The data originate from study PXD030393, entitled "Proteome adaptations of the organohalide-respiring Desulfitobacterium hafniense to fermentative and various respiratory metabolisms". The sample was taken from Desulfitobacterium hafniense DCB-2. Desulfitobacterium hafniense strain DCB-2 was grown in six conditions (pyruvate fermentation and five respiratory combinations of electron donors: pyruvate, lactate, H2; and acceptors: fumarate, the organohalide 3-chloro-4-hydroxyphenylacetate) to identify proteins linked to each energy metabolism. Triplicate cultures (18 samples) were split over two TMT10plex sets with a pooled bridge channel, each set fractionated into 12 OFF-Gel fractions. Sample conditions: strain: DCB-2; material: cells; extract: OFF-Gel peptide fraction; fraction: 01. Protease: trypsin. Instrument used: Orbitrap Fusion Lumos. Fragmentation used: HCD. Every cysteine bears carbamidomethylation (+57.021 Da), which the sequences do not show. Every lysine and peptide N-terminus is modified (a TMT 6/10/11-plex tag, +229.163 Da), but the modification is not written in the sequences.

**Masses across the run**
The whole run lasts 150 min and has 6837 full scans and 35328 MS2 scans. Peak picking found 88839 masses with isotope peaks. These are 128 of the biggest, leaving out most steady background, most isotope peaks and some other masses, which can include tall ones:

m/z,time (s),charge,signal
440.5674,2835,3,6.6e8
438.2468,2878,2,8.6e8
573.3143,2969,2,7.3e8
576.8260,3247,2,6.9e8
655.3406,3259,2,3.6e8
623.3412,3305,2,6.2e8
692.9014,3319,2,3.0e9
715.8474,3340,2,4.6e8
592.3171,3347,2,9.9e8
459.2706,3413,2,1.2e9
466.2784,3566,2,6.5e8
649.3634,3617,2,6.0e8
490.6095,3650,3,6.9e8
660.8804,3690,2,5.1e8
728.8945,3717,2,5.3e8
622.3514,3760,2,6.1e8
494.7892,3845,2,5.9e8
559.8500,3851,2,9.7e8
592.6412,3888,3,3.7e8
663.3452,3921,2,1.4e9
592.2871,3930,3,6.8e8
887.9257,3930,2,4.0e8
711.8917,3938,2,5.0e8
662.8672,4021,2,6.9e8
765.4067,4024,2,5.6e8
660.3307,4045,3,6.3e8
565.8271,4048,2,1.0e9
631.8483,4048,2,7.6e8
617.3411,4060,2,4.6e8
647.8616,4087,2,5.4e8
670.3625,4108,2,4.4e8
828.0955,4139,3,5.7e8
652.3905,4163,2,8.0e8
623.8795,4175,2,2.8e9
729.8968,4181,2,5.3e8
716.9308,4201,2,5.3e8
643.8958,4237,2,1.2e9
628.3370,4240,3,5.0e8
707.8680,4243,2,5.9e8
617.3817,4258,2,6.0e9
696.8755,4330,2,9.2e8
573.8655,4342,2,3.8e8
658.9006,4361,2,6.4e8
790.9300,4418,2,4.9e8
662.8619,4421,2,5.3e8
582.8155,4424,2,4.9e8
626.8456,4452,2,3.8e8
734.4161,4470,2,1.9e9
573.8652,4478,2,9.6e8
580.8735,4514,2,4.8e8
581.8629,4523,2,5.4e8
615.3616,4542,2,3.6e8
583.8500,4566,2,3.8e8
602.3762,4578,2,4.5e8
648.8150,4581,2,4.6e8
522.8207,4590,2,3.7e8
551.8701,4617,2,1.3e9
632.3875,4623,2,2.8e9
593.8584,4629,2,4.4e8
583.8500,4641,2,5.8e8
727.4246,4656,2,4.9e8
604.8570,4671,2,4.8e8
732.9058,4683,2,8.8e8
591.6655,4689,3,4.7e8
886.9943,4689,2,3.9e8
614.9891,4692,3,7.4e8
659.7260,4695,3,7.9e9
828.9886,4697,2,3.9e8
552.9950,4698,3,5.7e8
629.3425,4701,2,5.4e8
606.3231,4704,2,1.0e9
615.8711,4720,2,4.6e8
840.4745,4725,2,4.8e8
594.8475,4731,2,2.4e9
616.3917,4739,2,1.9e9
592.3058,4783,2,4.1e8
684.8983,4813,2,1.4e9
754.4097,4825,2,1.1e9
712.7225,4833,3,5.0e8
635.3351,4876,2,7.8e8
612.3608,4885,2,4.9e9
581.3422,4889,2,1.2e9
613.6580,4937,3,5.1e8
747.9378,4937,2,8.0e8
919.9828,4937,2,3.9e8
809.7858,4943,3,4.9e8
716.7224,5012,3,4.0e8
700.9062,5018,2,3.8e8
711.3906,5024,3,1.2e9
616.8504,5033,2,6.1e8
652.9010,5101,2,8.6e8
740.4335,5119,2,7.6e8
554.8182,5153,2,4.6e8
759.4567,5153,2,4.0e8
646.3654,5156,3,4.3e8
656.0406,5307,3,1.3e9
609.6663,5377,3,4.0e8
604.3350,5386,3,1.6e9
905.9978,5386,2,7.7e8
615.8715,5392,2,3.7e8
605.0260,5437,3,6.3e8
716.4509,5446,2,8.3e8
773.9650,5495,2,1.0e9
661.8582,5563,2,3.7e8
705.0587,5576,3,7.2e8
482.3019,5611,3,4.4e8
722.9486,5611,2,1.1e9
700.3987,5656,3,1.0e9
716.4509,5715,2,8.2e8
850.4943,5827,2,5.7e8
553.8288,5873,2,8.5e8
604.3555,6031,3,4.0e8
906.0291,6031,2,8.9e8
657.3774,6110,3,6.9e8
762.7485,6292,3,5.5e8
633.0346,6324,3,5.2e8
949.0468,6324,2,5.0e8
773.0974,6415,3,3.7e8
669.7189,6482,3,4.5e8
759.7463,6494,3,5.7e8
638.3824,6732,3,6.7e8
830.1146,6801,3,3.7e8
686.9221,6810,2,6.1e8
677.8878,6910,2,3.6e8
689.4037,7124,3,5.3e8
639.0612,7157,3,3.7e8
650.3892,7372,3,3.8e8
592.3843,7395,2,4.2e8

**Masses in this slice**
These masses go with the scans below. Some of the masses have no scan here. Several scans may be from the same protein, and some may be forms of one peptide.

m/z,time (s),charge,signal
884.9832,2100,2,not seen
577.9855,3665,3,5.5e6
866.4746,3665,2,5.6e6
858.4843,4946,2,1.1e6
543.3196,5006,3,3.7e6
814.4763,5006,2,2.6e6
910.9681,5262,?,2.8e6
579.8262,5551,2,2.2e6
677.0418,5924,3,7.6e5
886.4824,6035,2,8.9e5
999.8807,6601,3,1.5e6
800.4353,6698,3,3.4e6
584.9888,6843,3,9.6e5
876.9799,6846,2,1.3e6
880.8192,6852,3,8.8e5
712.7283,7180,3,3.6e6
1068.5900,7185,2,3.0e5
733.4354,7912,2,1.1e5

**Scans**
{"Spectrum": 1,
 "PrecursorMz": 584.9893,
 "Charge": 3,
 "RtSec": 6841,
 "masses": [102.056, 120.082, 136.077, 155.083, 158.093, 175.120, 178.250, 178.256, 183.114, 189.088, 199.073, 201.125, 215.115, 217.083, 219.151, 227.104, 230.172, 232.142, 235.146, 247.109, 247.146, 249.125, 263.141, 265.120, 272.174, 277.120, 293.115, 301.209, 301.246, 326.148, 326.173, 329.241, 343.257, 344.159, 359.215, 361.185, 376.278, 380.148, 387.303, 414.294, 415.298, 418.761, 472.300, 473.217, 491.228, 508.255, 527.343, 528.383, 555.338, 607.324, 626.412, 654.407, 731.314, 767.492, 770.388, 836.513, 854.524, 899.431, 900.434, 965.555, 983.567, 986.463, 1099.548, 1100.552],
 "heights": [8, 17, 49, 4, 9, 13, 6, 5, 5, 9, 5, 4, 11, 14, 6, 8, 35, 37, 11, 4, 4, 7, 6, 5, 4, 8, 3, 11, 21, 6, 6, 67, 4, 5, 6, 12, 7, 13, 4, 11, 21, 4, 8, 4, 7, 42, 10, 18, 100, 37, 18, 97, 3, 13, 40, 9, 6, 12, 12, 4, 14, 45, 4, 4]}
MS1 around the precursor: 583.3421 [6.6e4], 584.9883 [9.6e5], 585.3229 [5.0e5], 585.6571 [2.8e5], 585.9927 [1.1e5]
Match: VPEVISEYVFEGR, 0.99
Protein: endopeptidase La (Dhaf_4930, B8G0I8)
Fragment annotation:
immonium E	102.056
immonium F	120.082
immonium Y	136.077
y1-17	158.093
y1	175.120
internal-IS-18	183.114
internal-SE-28	189.088
internal-SE-18	199.073
internal-IS	201.125
y2-17	215.115
internal-SE	217.083
internal-VF-28	219.151
internal-PE	227.104
intact tag	230.172
y2	232.142
internal-YV-28	235.146
internal-VF	247.146
internal-FE-28	249.125
internal-YV	263.141
internal-EY-28	265.120
internal-FE	277.120
internal-EY	293.115
a1	301.246
internal-PEV	326.173
b1	329.241
y3-17	344.159
y3	361.185
internal-SEY	380.148
y4-17	491.228
y4	508.255
a3	527.343
b3	555.338
y5	607.324
a4	626.412
b4	654.407
b5	767.492
y6	770.388
b6-18	836.513
b6	854.524
y7	899.431
y7 13C	900.434
b7-18	965.555
b7	983.567
y8	986.463
y9	1099.548
y9 13C	1100.552

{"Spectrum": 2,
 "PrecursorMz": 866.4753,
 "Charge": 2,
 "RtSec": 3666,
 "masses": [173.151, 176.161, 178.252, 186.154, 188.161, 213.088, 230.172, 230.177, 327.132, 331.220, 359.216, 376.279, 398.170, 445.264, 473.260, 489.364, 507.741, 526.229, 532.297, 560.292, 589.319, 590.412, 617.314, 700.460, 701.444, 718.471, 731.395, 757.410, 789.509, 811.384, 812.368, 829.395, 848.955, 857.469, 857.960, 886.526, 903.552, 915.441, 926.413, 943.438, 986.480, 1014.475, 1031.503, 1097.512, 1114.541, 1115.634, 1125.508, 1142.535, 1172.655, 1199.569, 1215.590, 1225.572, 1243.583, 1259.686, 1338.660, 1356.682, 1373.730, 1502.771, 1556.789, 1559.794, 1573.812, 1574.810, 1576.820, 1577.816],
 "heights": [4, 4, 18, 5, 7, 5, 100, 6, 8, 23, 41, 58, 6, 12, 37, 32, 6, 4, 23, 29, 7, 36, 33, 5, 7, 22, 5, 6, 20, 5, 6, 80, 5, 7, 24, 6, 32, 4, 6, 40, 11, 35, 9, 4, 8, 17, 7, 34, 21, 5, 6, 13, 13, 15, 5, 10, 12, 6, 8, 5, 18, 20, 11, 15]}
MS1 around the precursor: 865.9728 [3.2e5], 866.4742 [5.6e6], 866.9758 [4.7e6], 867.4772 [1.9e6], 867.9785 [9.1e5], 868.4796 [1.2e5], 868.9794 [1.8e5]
Match: ENSGPDNAQTLK, 0.99
Protein: endopeptidase La (Dhaf_4930, B8G0I8)
Fragment annotation:
internal-PD	213.088
intact tag	230.172
internal-PDN	327.132
a1	331.220
b1	359.216
y1	376.279
internal-PDNA	398.170
a2	445.264
b2	473.260
y2	489.364
internal-PDNAQ	526.229
a3	532.297
b3	560.292
a4	589.319
y3	590.412
b4	617.314
y4-18	700.460
y4-17	701.444
y4	718.471
y5	789.509
b6-18	811.384
b6-17	812.368
b6	829.395
parent-18^2	857.469
parent-17^2	857.960
y6-17	886.526
y6	903.552
a7	915.441
b7-17	926.413
b7	943.438
a8	986.480
b8	1014.475
a9	1114.541
y8	1115.634
b9-17	1125.508
b9	1142.535
y9	1172.655
a10	1215.590
b10-18	1225.572
b10	1243.583
y10	1259.686
b11-18	1338.660
y11	1373.730

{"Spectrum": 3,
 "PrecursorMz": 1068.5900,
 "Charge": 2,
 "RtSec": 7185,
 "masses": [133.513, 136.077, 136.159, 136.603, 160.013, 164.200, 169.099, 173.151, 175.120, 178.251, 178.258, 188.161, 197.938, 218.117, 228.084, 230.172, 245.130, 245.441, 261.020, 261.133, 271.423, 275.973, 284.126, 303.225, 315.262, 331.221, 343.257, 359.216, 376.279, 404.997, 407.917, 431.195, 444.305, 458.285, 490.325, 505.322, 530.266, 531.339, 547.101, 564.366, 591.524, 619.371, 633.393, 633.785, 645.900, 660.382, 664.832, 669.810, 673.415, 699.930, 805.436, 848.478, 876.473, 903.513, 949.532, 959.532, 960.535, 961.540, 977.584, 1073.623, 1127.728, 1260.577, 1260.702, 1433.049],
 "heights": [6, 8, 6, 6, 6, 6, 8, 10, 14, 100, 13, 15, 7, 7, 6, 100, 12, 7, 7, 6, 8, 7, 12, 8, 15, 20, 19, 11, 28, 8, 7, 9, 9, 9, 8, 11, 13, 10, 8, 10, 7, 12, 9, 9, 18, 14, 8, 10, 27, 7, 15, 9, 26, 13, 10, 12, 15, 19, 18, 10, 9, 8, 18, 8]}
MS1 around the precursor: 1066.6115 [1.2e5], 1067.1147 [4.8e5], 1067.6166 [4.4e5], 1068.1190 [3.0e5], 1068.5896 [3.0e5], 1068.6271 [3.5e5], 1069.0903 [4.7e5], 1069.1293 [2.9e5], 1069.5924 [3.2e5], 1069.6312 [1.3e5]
Match: LFEEGAPADFVLIGATTR, 0.90
Protein: endopeptidase La (Dhaf_4930, B8G0I8)
Fragment annotation:
y1	175.120
intact tag	230.172
a1	315.262
b1	343.257
b2	490.325
b3	619.371
b5	805.436
a6	848.478
b6	876.473
y9	977.584
y12	1260.702

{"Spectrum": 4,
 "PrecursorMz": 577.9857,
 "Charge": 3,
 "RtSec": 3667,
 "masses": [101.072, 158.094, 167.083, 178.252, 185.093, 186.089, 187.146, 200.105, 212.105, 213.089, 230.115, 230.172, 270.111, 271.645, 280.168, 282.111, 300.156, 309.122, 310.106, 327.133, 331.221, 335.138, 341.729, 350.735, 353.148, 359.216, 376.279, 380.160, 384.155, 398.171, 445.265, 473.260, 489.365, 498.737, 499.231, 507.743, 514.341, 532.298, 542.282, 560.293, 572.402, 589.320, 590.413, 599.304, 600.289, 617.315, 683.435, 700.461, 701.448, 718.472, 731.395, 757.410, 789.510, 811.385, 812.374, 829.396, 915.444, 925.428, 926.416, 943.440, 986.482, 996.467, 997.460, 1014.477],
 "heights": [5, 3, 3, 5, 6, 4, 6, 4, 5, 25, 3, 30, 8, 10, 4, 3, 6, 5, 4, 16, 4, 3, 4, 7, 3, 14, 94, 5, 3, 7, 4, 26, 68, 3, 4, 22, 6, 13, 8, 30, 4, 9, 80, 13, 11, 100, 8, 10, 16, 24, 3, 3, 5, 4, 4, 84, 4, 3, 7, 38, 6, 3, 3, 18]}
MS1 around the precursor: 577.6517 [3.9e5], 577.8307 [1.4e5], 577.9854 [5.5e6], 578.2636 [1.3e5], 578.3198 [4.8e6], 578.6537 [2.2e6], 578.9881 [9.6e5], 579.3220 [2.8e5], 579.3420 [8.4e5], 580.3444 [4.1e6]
The same neutral mass as scan 2, in a different charge state and at about the same time. Shared peaks include scan 2's b6, b7, b8, y1, y2, y3, y4 and y5.
Match: ENSGPDNAQTLK, 0.99
Protein: endopeptidase La (Dhaf_4930, B8G0I8)
Fragment annotation:
immonium Q	101.072
internal-NA-28	158.094
internal-PD-28	185.093
internal-NA	186.089
internal-AQ	200.105
internal-QT-18	212.105
internal-PD	213.089
internal-QT	230.115
intact tag	230.172
internal-GPD	270.111
internal-PDN	327.133
a1	331.221
y4-18^2	350.735
b1	359.216
y1	376.279
internal-GPDN	384.155
internal-PDNA	398.171
a2	445.265
b2	473.260
y2	489.365
a3	532.298
b3-18	542.282
b3	560.293
y3-18	572.402
a4	589.320
y3	590.413
b4-18	599.304
b4-17	600.289
b4	617.315
y4-18	700.461
y4-17	701.448
y4	718.472
y5	789.510
b6-18	811.385
b6-17	812.374
b6	829.396
a7	915.444
b7-18	925.428
b7-17	926.416
b7	943.440
a8	986.482
b8-18	996.467
b8-17	997.460
b8	1014.477

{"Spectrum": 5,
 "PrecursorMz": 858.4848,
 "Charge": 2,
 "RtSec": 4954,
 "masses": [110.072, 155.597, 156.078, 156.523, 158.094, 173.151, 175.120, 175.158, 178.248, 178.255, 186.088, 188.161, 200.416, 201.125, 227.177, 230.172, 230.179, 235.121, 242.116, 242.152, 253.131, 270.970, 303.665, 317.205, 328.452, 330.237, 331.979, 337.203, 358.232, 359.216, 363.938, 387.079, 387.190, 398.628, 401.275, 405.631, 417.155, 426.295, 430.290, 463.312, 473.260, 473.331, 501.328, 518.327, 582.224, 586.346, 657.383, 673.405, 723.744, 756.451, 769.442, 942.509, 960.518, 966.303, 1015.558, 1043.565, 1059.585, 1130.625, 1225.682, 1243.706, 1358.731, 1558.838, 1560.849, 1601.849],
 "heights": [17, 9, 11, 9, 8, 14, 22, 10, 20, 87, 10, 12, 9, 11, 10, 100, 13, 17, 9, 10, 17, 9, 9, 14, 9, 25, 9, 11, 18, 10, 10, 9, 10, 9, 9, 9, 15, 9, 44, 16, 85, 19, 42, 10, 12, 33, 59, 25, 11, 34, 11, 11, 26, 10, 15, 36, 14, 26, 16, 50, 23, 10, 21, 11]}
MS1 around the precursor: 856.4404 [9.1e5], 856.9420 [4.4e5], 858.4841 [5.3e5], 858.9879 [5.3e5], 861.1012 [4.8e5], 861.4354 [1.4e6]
Match: QDIAVTGEISIQGR, 0.99
Protein: endopeptidase La (Dhaf_4930, B8G0I8)
Fragment annotation:
y1-17	158.094
y1	175.120
intact tag	230.172
a1	330.237
b1	358.232
internal-VTGE	387.190
b2	473.260
b3	586.346
b4	657.383
y6	673.405
b5	756.451
y9-18	942.509
y9	960.518
b8	1043.565
y10	1059.585
y11	1130.625
b10-18	1225.682
y12	1243.706
y13	1358.731

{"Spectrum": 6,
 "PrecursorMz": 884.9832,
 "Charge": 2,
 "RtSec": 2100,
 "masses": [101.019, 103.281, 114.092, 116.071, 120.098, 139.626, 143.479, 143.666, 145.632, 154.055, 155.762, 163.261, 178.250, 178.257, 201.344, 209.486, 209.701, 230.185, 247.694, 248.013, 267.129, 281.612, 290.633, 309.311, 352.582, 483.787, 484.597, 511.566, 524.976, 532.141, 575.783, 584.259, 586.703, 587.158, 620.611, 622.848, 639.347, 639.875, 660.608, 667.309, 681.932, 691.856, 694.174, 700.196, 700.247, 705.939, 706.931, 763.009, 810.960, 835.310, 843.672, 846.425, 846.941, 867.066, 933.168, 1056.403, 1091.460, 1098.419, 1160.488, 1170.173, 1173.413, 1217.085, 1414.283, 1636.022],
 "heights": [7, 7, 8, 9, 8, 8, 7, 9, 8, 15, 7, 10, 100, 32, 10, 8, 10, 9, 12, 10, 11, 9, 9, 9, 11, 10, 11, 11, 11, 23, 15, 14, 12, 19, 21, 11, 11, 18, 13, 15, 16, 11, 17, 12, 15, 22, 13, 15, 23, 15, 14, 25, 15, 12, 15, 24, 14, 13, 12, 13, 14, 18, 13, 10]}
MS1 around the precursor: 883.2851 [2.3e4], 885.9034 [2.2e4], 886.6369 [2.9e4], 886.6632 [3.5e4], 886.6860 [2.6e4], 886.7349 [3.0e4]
Match: no confident match

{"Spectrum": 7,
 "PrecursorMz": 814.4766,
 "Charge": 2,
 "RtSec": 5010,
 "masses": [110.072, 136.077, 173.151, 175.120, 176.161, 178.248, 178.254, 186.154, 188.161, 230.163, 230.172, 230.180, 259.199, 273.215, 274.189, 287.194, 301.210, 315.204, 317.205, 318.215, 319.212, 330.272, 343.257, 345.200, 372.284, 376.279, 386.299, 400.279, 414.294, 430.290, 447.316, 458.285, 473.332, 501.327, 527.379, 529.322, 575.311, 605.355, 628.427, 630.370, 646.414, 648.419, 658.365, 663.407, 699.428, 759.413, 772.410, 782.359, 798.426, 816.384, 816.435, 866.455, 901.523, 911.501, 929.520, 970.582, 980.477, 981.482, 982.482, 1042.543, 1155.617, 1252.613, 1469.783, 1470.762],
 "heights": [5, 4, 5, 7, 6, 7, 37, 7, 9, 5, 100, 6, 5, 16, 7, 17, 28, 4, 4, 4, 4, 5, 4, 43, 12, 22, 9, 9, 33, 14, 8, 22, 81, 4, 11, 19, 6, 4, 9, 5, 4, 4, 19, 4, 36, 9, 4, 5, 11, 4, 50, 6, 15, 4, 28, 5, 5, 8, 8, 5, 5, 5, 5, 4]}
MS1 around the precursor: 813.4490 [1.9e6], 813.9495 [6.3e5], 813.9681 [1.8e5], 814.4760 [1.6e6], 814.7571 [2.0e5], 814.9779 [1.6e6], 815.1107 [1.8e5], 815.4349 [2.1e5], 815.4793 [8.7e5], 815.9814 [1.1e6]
Match: DLAETGIPEPK, 0.99
Protein: endopeptidase La (Dhaf_4930, B8G0I8)
Fragment annotation:
intact tag	230.172
a1	317.205
b1	345.200
y1	376.279
a2	430.290
b2	458.285
y2	473.332
a3	501.327
b3	529.322
a4	630.370
b4	658.365
y4	699.428
b5	759.413
b6-18	798.426
b6	816.435
a7	901.523
b7-18	911.501
b7	929.520
y7	970.582
b9	1155.617

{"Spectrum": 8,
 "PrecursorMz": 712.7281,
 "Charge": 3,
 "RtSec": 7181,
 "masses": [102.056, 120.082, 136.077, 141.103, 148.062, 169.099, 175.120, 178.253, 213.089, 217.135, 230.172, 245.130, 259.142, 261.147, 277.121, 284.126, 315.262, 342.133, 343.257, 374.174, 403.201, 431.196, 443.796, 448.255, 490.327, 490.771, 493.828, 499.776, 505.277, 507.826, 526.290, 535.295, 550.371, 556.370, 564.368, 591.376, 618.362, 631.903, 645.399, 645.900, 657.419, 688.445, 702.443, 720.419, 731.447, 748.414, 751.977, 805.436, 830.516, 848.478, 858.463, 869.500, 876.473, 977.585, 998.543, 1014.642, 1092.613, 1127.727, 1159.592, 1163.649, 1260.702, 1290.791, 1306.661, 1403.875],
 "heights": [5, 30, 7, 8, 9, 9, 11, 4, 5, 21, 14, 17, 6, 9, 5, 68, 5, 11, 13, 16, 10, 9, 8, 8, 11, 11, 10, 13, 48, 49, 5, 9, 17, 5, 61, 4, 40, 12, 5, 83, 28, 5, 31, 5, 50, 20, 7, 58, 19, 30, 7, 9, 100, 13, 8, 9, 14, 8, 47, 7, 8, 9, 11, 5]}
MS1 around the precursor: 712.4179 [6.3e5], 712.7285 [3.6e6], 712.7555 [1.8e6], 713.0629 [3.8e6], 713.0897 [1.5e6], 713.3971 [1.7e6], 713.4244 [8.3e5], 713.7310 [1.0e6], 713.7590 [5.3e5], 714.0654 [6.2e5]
The same neutral mass as scan 3, in a different charge state and at about the same time. Recurring here: scan 3's b1, b2, b5, b6, y1, y9 and y12.
Match: LFEEGAPADFVLIGATTR, 0.99
Protein: endopeptidase La (Dhaf_4930, B8G0I8)
Fragment annotation:
immonium E	102.056
immonium F	120.082
internal-AP-28	141.103
internal-AP	169.099
y1	175.120
intact tag	230.172
y2-17	259.142
internal-FE	277.121
internal-PAD	284.126
a1	315.262
b1	343.257
internal-PADF	431.196
y4	448.255
b2	490.327
y5	505.277
a3	591.376
y6	618.362
a4	720.419
y7	731.447
b4	748.414
b5	805.436
y8	830.516
a6	848.478
b6-18	858.463
b6	876.473
y9	977.585
y10	1092.613
b9	1159.592
y11	1163.649
y12	1260.702
b10	1306.661

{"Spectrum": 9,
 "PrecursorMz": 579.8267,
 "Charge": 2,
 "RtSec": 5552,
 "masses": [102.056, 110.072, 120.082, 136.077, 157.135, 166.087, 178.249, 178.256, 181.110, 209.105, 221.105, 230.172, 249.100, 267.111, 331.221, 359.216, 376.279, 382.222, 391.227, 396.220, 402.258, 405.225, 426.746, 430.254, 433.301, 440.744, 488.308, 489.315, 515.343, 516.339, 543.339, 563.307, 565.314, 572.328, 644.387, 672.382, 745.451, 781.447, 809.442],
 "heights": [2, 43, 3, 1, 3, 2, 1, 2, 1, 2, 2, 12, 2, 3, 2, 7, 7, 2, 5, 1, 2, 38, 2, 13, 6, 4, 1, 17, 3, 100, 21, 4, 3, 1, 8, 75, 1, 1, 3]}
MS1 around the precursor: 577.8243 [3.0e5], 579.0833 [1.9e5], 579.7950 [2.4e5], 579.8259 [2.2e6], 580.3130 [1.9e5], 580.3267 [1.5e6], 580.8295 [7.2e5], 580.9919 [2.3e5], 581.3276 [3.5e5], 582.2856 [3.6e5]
Match: EALEHALF, 0.99
Protein: endopeptidase La (Dhaf_4930, B8G0I8)
Fragment annotation:
immonium E	102.056
immonium H	110.072
immonium F	120.082
y1	166.087
internal-HA-28	181.110
internal-HA	209.105
intact tag	230.172
internal-EH-18	249.100
internal-EH	267.111
a1	331.221
b1	359.216
b5-18^2	396.220
a2	402.258
b5^2	405.225
b2	430.254
b6^2	440.744
a3	515.343
b3	543.339
a4	644.387
b4	672.382
a5	781.447
b5	809.442

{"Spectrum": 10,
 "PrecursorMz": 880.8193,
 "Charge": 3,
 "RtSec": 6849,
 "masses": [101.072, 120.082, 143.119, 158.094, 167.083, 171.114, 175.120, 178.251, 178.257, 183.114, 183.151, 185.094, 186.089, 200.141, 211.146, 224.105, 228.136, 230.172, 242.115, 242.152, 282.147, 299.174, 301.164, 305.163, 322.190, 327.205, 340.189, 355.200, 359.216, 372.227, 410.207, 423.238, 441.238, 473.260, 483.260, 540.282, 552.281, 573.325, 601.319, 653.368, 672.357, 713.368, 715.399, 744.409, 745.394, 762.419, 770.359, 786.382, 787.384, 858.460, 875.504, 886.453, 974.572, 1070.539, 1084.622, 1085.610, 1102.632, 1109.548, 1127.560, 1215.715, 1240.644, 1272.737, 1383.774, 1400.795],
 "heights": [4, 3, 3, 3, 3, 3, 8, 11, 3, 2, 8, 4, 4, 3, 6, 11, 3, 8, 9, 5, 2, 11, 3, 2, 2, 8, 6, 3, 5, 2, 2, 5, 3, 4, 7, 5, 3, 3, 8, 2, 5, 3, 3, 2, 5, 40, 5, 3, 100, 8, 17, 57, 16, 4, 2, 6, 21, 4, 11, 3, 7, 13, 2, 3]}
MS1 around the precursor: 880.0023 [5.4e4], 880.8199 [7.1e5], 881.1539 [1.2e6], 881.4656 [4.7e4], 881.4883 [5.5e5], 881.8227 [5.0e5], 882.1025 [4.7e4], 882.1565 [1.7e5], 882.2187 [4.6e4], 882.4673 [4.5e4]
Match: ENQADVPSGLQGIQVIPIETFR, 0.99
Protein: endopeptidase La (Dhaf_4930, B8G0I8)
Fragment annotation:
immonium Q	101.072
immonium F	120.082
internal-GL-28	143.119
y1-17	158.094
internal-PS-18	167.083
internal-GL	171.114
y1	175.120
internal-IP-28	183.151
internal-PS	185.094
internal-QG	186.089
internal-QV-28	200.141
internal-IP	211.146
internal-PSG-18	224.105
internal-QV	228.136
intact tag	230.172
internal-PSG	242.115
internal-LQ	242.152
internal-GLQ	299.174
y2-17	305.163
y2	322.190
internal-PIE	340.189
internal-PSGL	355.200
b1	359.216
y3	423.238
internal-PIET	441.238
b2	473.260
internal-PSGLQ	483.260
internal-PSGLQG	540.282
y4	552.281
a3	573.325
b3	601.319
b4	672.357
y6-18	744.409
y6-17	745.394
y6	762.419
b5-17	770.359
b5	787.384
a6	858.460
y7	875.504
b6	886.453
y8	974.572
b8	1070.539
y9-18	1084.622
y9-17	1085.610
y9	1102.632
b9-18	1109.548
b9	1127.560
y10	1215.715
b10	1240.644
y11	1272.737
y12-17	1383.774
y12	1400.795

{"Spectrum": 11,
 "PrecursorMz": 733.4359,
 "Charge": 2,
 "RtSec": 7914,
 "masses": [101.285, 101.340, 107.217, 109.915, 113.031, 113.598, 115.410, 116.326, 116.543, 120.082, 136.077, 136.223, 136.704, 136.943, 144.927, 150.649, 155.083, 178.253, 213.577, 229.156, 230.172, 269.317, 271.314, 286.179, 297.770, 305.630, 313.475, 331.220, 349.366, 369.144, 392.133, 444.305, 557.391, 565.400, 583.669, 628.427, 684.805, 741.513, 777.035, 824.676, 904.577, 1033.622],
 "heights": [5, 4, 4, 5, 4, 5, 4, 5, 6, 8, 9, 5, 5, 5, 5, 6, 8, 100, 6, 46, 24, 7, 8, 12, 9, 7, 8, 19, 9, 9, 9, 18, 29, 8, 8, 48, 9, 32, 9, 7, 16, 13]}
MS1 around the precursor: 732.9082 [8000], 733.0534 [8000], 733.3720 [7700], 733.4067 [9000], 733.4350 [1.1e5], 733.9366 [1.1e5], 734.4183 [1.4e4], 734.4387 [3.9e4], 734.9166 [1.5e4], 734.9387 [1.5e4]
Match: none found

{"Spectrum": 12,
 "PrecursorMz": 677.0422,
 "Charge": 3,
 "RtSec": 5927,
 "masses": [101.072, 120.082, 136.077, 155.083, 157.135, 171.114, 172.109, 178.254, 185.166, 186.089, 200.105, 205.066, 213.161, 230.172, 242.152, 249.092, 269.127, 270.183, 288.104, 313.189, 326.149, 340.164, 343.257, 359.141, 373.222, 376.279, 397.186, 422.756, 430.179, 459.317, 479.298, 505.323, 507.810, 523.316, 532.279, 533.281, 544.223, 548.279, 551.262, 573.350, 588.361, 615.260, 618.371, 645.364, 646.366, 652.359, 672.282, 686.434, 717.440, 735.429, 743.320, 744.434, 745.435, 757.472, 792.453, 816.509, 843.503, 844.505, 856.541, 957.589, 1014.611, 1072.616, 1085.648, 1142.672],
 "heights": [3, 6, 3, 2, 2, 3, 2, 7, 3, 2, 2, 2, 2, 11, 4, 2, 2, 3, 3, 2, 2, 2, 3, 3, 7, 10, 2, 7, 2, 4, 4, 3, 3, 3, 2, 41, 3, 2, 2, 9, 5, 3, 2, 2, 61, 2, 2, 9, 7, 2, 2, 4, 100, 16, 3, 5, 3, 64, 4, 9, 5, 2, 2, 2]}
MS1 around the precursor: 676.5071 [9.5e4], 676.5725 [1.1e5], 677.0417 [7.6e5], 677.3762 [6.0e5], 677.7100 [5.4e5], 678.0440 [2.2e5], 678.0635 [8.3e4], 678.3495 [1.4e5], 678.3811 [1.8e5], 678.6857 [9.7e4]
Match: ITELAVTDTGFEM(ox)K, 0.90
Protein: Helix-turn-helix type 11 domain protein (Dhaf_0764, B8FW42)
Fragment annotation:
immonium F	120.082
intact tag	230.172
b1	343.257
y1	376.279
y2-64	459.317
y2	523.316
b3	573.350
y3-64	588.361
y3	652.359
b4	686.434
y4-64	735.429
b5	757.472
y5-64	792.453
b6	856.541
b7	957.589
b8	1072.616

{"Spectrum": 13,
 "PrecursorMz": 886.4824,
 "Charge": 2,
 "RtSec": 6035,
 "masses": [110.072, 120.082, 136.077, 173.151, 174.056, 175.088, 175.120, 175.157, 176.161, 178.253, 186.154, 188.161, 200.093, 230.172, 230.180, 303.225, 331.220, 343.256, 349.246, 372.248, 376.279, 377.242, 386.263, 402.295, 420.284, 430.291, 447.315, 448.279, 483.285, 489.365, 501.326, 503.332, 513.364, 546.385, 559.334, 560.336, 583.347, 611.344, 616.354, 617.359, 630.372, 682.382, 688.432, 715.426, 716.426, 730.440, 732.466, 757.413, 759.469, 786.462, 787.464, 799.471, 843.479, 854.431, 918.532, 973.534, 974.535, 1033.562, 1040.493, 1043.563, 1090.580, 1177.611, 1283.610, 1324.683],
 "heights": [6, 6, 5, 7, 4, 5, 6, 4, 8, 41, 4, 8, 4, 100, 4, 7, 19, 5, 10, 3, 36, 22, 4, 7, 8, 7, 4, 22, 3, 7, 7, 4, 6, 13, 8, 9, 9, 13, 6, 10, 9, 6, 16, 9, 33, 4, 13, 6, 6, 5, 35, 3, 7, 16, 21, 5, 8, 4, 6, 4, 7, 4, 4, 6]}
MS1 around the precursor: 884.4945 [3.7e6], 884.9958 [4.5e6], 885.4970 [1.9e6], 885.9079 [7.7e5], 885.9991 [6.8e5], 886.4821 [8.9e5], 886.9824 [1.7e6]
Match: FAYAGN(deam)GEWGLK, 0.99
Protein: RNAP delta factor (Dhaf_4845, B8FZ88)
Fragment annotation:
immonium F	120.082
immonium Y	136.077
intact tag	230.172
a1	349.246
y1	376.279
b1	377.242
a2	420.284
b2	448.279
y2	489.365
y3	546.385
a3	583.347
b3	611.344
b4	682.382
y4	732.466
b6	854.431
y6	918.532
y7	1033.562
b8	1040.493
y8	1090.580
b10	1283.610
y10	1324.683

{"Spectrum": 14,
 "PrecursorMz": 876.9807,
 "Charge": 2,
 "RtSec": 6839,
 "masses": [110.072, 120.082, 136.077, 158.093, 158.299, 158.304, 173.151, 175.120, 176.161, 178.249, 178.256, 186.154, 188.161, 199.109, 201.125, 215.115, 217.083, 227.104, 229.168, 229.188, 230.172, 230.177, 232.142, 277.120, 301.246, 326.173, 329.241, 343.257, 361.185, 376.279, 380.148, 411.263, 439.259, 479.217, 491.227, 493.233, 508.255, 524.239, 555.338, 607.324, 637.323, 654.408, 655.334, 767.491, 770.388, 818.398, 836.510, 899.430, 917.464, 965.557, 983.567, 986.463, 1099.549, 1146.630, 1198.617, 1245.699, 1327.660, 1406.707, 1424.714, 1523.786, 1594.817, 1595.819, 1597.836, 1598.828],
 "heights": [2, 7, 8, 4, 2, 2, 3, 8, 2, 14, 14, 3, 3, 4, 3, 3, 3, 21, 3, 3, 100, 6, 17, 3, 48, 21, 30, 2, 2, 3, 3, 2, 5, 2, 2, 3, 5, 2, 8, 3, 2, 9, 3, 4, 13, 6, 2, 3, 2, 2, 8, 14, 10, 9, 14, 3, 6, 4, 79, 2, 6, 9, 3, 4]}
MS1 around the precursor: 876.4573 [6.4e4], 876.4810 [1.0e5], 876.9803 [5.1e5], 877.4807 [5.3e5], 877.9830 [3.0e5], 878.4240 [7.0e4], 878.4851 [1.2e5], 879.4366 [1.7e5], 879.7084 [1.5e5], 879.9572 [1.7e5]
The same neutral mass as scan 1, at another charge and at about the same time. The peaks in common include that scan's y2, y3, y4, y5, y6, y7, y8 and y9.
Match: VPEVISEYVFEGR, 0.99
Protein: endopeptidase La (Dhaf_4930, B8G0I8)
Fragment annotation:
immonium F	120.082
immonium Y	136.077
y1-17	158.093
y1	175.120
internal-PE-28	199.109
internal-IS	201.125
y2-17	215.115
internal-SE	217.083
internal-PE	227.104
intact tag	230.172
y2	232.142
internal-FE	277.120
a1	301.246
internal-PEV	326.173
b1	329.241
y3	361.185
internal-SEY	380.148
internal-PEVI	439.259
internal-SEYV	479.217
y4-17	491.227
internal-ISEY	493.233
y4	508.255
b3	555.338
y5	607.324
b4	654.408
y11-18^2	655.334
b5	767.491
y6	770.388
b6-18	836.510
y7	899.430
b7-18	965.557
b7	983.567
y8	986.463
y9	1099.549
b8	1146.630
y10	1198.617
b9	1245.699
y11	1327.660
y12-18	1406.707
y12	1424.714

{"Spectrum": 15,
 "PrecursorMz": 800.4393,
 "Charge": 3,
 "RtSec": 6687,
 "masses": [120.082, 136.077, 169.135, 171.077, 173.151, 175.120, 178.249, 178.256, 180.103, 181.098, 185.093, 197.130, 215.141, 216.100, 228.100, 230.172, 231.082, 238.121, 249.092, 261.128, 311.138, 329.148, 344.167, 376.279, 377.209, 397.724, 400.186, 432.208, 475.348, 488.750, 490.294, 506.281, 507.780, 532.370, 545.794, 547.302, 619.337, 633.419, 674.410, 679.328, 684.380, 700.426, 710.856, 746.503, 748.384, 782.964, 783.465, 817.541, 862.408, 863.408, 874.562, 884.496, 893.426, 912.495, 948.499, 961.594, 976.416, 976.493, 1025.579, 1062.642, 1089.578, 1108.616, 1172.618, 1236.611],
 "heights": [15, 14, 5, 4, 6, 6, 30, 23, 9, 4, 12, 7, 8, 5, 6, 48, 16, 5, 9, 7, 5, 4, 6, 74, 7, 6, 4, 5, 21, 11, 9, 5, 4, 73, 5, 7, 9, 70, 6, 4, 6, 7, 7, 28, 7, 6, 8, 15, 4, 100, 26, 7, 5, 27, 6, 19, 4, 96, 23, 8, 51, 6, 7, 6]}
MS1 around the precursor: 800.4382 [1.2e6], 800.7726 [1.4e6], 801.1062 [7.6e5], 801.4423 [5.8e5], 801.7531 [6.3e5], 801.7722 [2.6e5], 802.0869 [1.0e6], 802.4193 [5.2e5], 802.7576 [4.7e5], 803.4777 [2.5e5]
Match: M(ox)IEEDILM(ox)TTSGALTGVK, 0.99
Protein: DUF2922 domain-containing protein (Dhaf_0659, B8FVT8)
Fragment annotation:
internal-LT-18	197.130
internal-LT	215.141
internal-SGA	216.100
intact tag	230.172
internal-M(ox)T-18	231.082
internal-M(ox)T	249.092
internal-LM(ox)	261.128
y1	376.279
b1	377.209
y2	475.348
b2	490.294
y3	532.370
b3	619.337
y4	633.419
b4-64	684.380
y5	746.503
b4	748.384
y6	817.541
b5	863.408
y7	874.562
b6-64	912.495
a6	948.499
y8	961.594
b6	976.493
b7-64	1025.579
y9	1062.642
b7	1089.578
b8-64	1172.618
b8	1236.611

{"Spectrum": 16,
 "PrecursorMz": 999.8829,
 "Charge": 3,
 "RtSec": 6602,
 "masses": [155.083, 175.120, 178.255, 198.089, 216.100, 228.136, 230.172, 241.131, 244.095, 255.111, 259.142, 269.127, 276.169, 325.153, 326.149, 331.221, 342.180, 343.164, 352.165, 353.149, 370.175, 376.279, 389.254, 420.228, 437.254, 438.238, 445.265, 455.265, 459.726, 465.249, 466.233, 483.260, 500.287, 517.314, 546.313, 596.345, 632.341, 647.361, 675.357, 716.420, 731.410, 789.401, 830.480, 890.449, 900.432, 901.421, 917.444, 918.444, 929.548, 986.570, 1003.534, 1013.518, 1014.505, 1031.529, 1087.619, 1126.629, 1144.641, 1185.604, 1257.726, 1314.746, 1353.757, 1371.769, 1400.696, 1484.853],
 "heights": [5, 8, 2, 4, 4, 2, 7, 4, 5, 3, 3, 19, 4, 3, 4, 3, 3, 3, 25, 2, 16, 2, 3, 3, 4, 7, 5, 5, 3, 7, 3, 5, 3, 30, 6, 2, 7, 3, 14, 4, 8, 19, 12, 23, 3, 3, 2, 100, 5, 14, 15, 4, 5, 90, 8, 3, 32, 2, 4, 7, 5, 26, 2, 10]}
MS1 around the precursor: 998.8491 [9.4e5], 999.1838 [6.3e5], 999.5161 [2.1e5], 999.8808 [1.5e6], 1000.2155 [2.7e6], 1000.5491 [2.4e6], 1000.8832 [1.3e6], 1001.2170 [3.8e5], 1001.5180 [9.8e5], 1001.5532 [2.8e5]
Match: TNTENEIPGNTLIGGIGTGVVVDQITR, 0.99
Protein: Flagellar basal body protein (Dhaf_4121, B8FTN8)
Fragment annotation:
internal-PG	155.083
y1	175.120
internal-NT-18	198.089
internal-NT	216.100
internal-IGG	228.136
intact tag	230.172
internal-EN	244.095
y2-17	259.142
internal-PGN	269.127
y2	276.169
b1	331.221
internal-VDQ	343.164
internal-PGNT	370.175
y3	389.254
b2	445.265
internal-PGNTL	483.260
y4-17	500.287
y4	517.314
b3	546.313
internal-PGNTLI	596.345
y5	632.341
a4	647.361
b4	675.357
y6	731.410
b5	789.401
y7	830.480
a6	890.449
b6-18	900.432
b6-17	901.421
b6	918.444
y8	929.548
y9	986.570
a7	1003.534
b7-18	1013.518
b7-17	1014.505
b7	1031.529
y10	1087.619
y11-18	1126.629
y11	1144.641
b9	1185.604
y12	1257.726
y13	1314.746
y14-18	1353.757
y14	1371.769
b11	1400.696
y15	1484.853

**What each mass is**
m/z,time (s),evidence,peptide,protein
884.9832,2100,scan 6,unassigned,-
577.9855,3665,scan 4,ENSGPDNAQTLK,endopeptidase La (B8G0I8)
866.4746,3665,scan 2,ENSGPDNAQTLK,endopeptidase La (B8G0I8)
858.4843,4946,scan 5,QDIAVTGEISIQGR,endopeptidase La (B8G0I8)
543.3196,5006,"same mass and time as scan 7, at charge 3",DLAETGIPEPK,endopeptidase La (B8G0I8)
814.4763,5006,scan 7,DLAETGIPEPK,endopeptidase La (B8G0I8)
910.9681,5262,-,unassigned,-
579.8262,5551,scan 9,EALEHALF,endopeptidase La (B8G0I8)
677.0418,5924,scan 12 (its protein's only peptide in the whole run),ITELAVTDTGFEM(ox)K,Helix-turn-helix type 11 domain protein (B8FW42) (rests on one peptide)
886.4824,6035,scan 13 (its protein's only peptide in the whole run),FAYAGN(deam)GEWGLK,RNAP delta factor (B8FZ88) (rests on one peptide)
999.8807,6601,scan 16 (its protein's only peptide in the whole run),TNTENEIPGNTLIGGIGTGVVVDQITR,Flagellar basal body protein (B8FTN8) (rests on one peptide)
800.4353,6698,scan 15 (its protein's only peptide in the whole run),M(ox)IEEDILM(ox)TTSGALTGVK,DUF2922 domain-containing protein (B8FVT8) (rests on one peptide)
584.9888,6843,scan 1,VPEVISEYVFEGR,endopeptidase La (B8G0I8)
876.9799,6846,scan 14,VPEVISEYVFEGR,endopeptidase La (B8G0I8)
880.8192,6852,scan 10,ENQADVPSGLQGIQVIPIETFR,endopeptidase La (B8G0I8)
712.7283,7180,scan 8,LFEEGAPADFVLIGATTR,endopeptidase La (B8G0I8)
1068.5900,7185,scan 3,LFEEGAPADFVLIGATTR,endopeptidase La (B8G0I8)
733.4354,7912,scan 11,unassigned,-

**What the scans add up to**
- Scans 1, 2, 3, 4, 5, 7, 8, 9, 10 and 14: 7 peptides of endopeptidase La (Dhaf_4930, B8G0I8). These scans cover residues 158-169, 289-299, 357-374, 419-431, 583-596 and 623-652 of its 652 residues.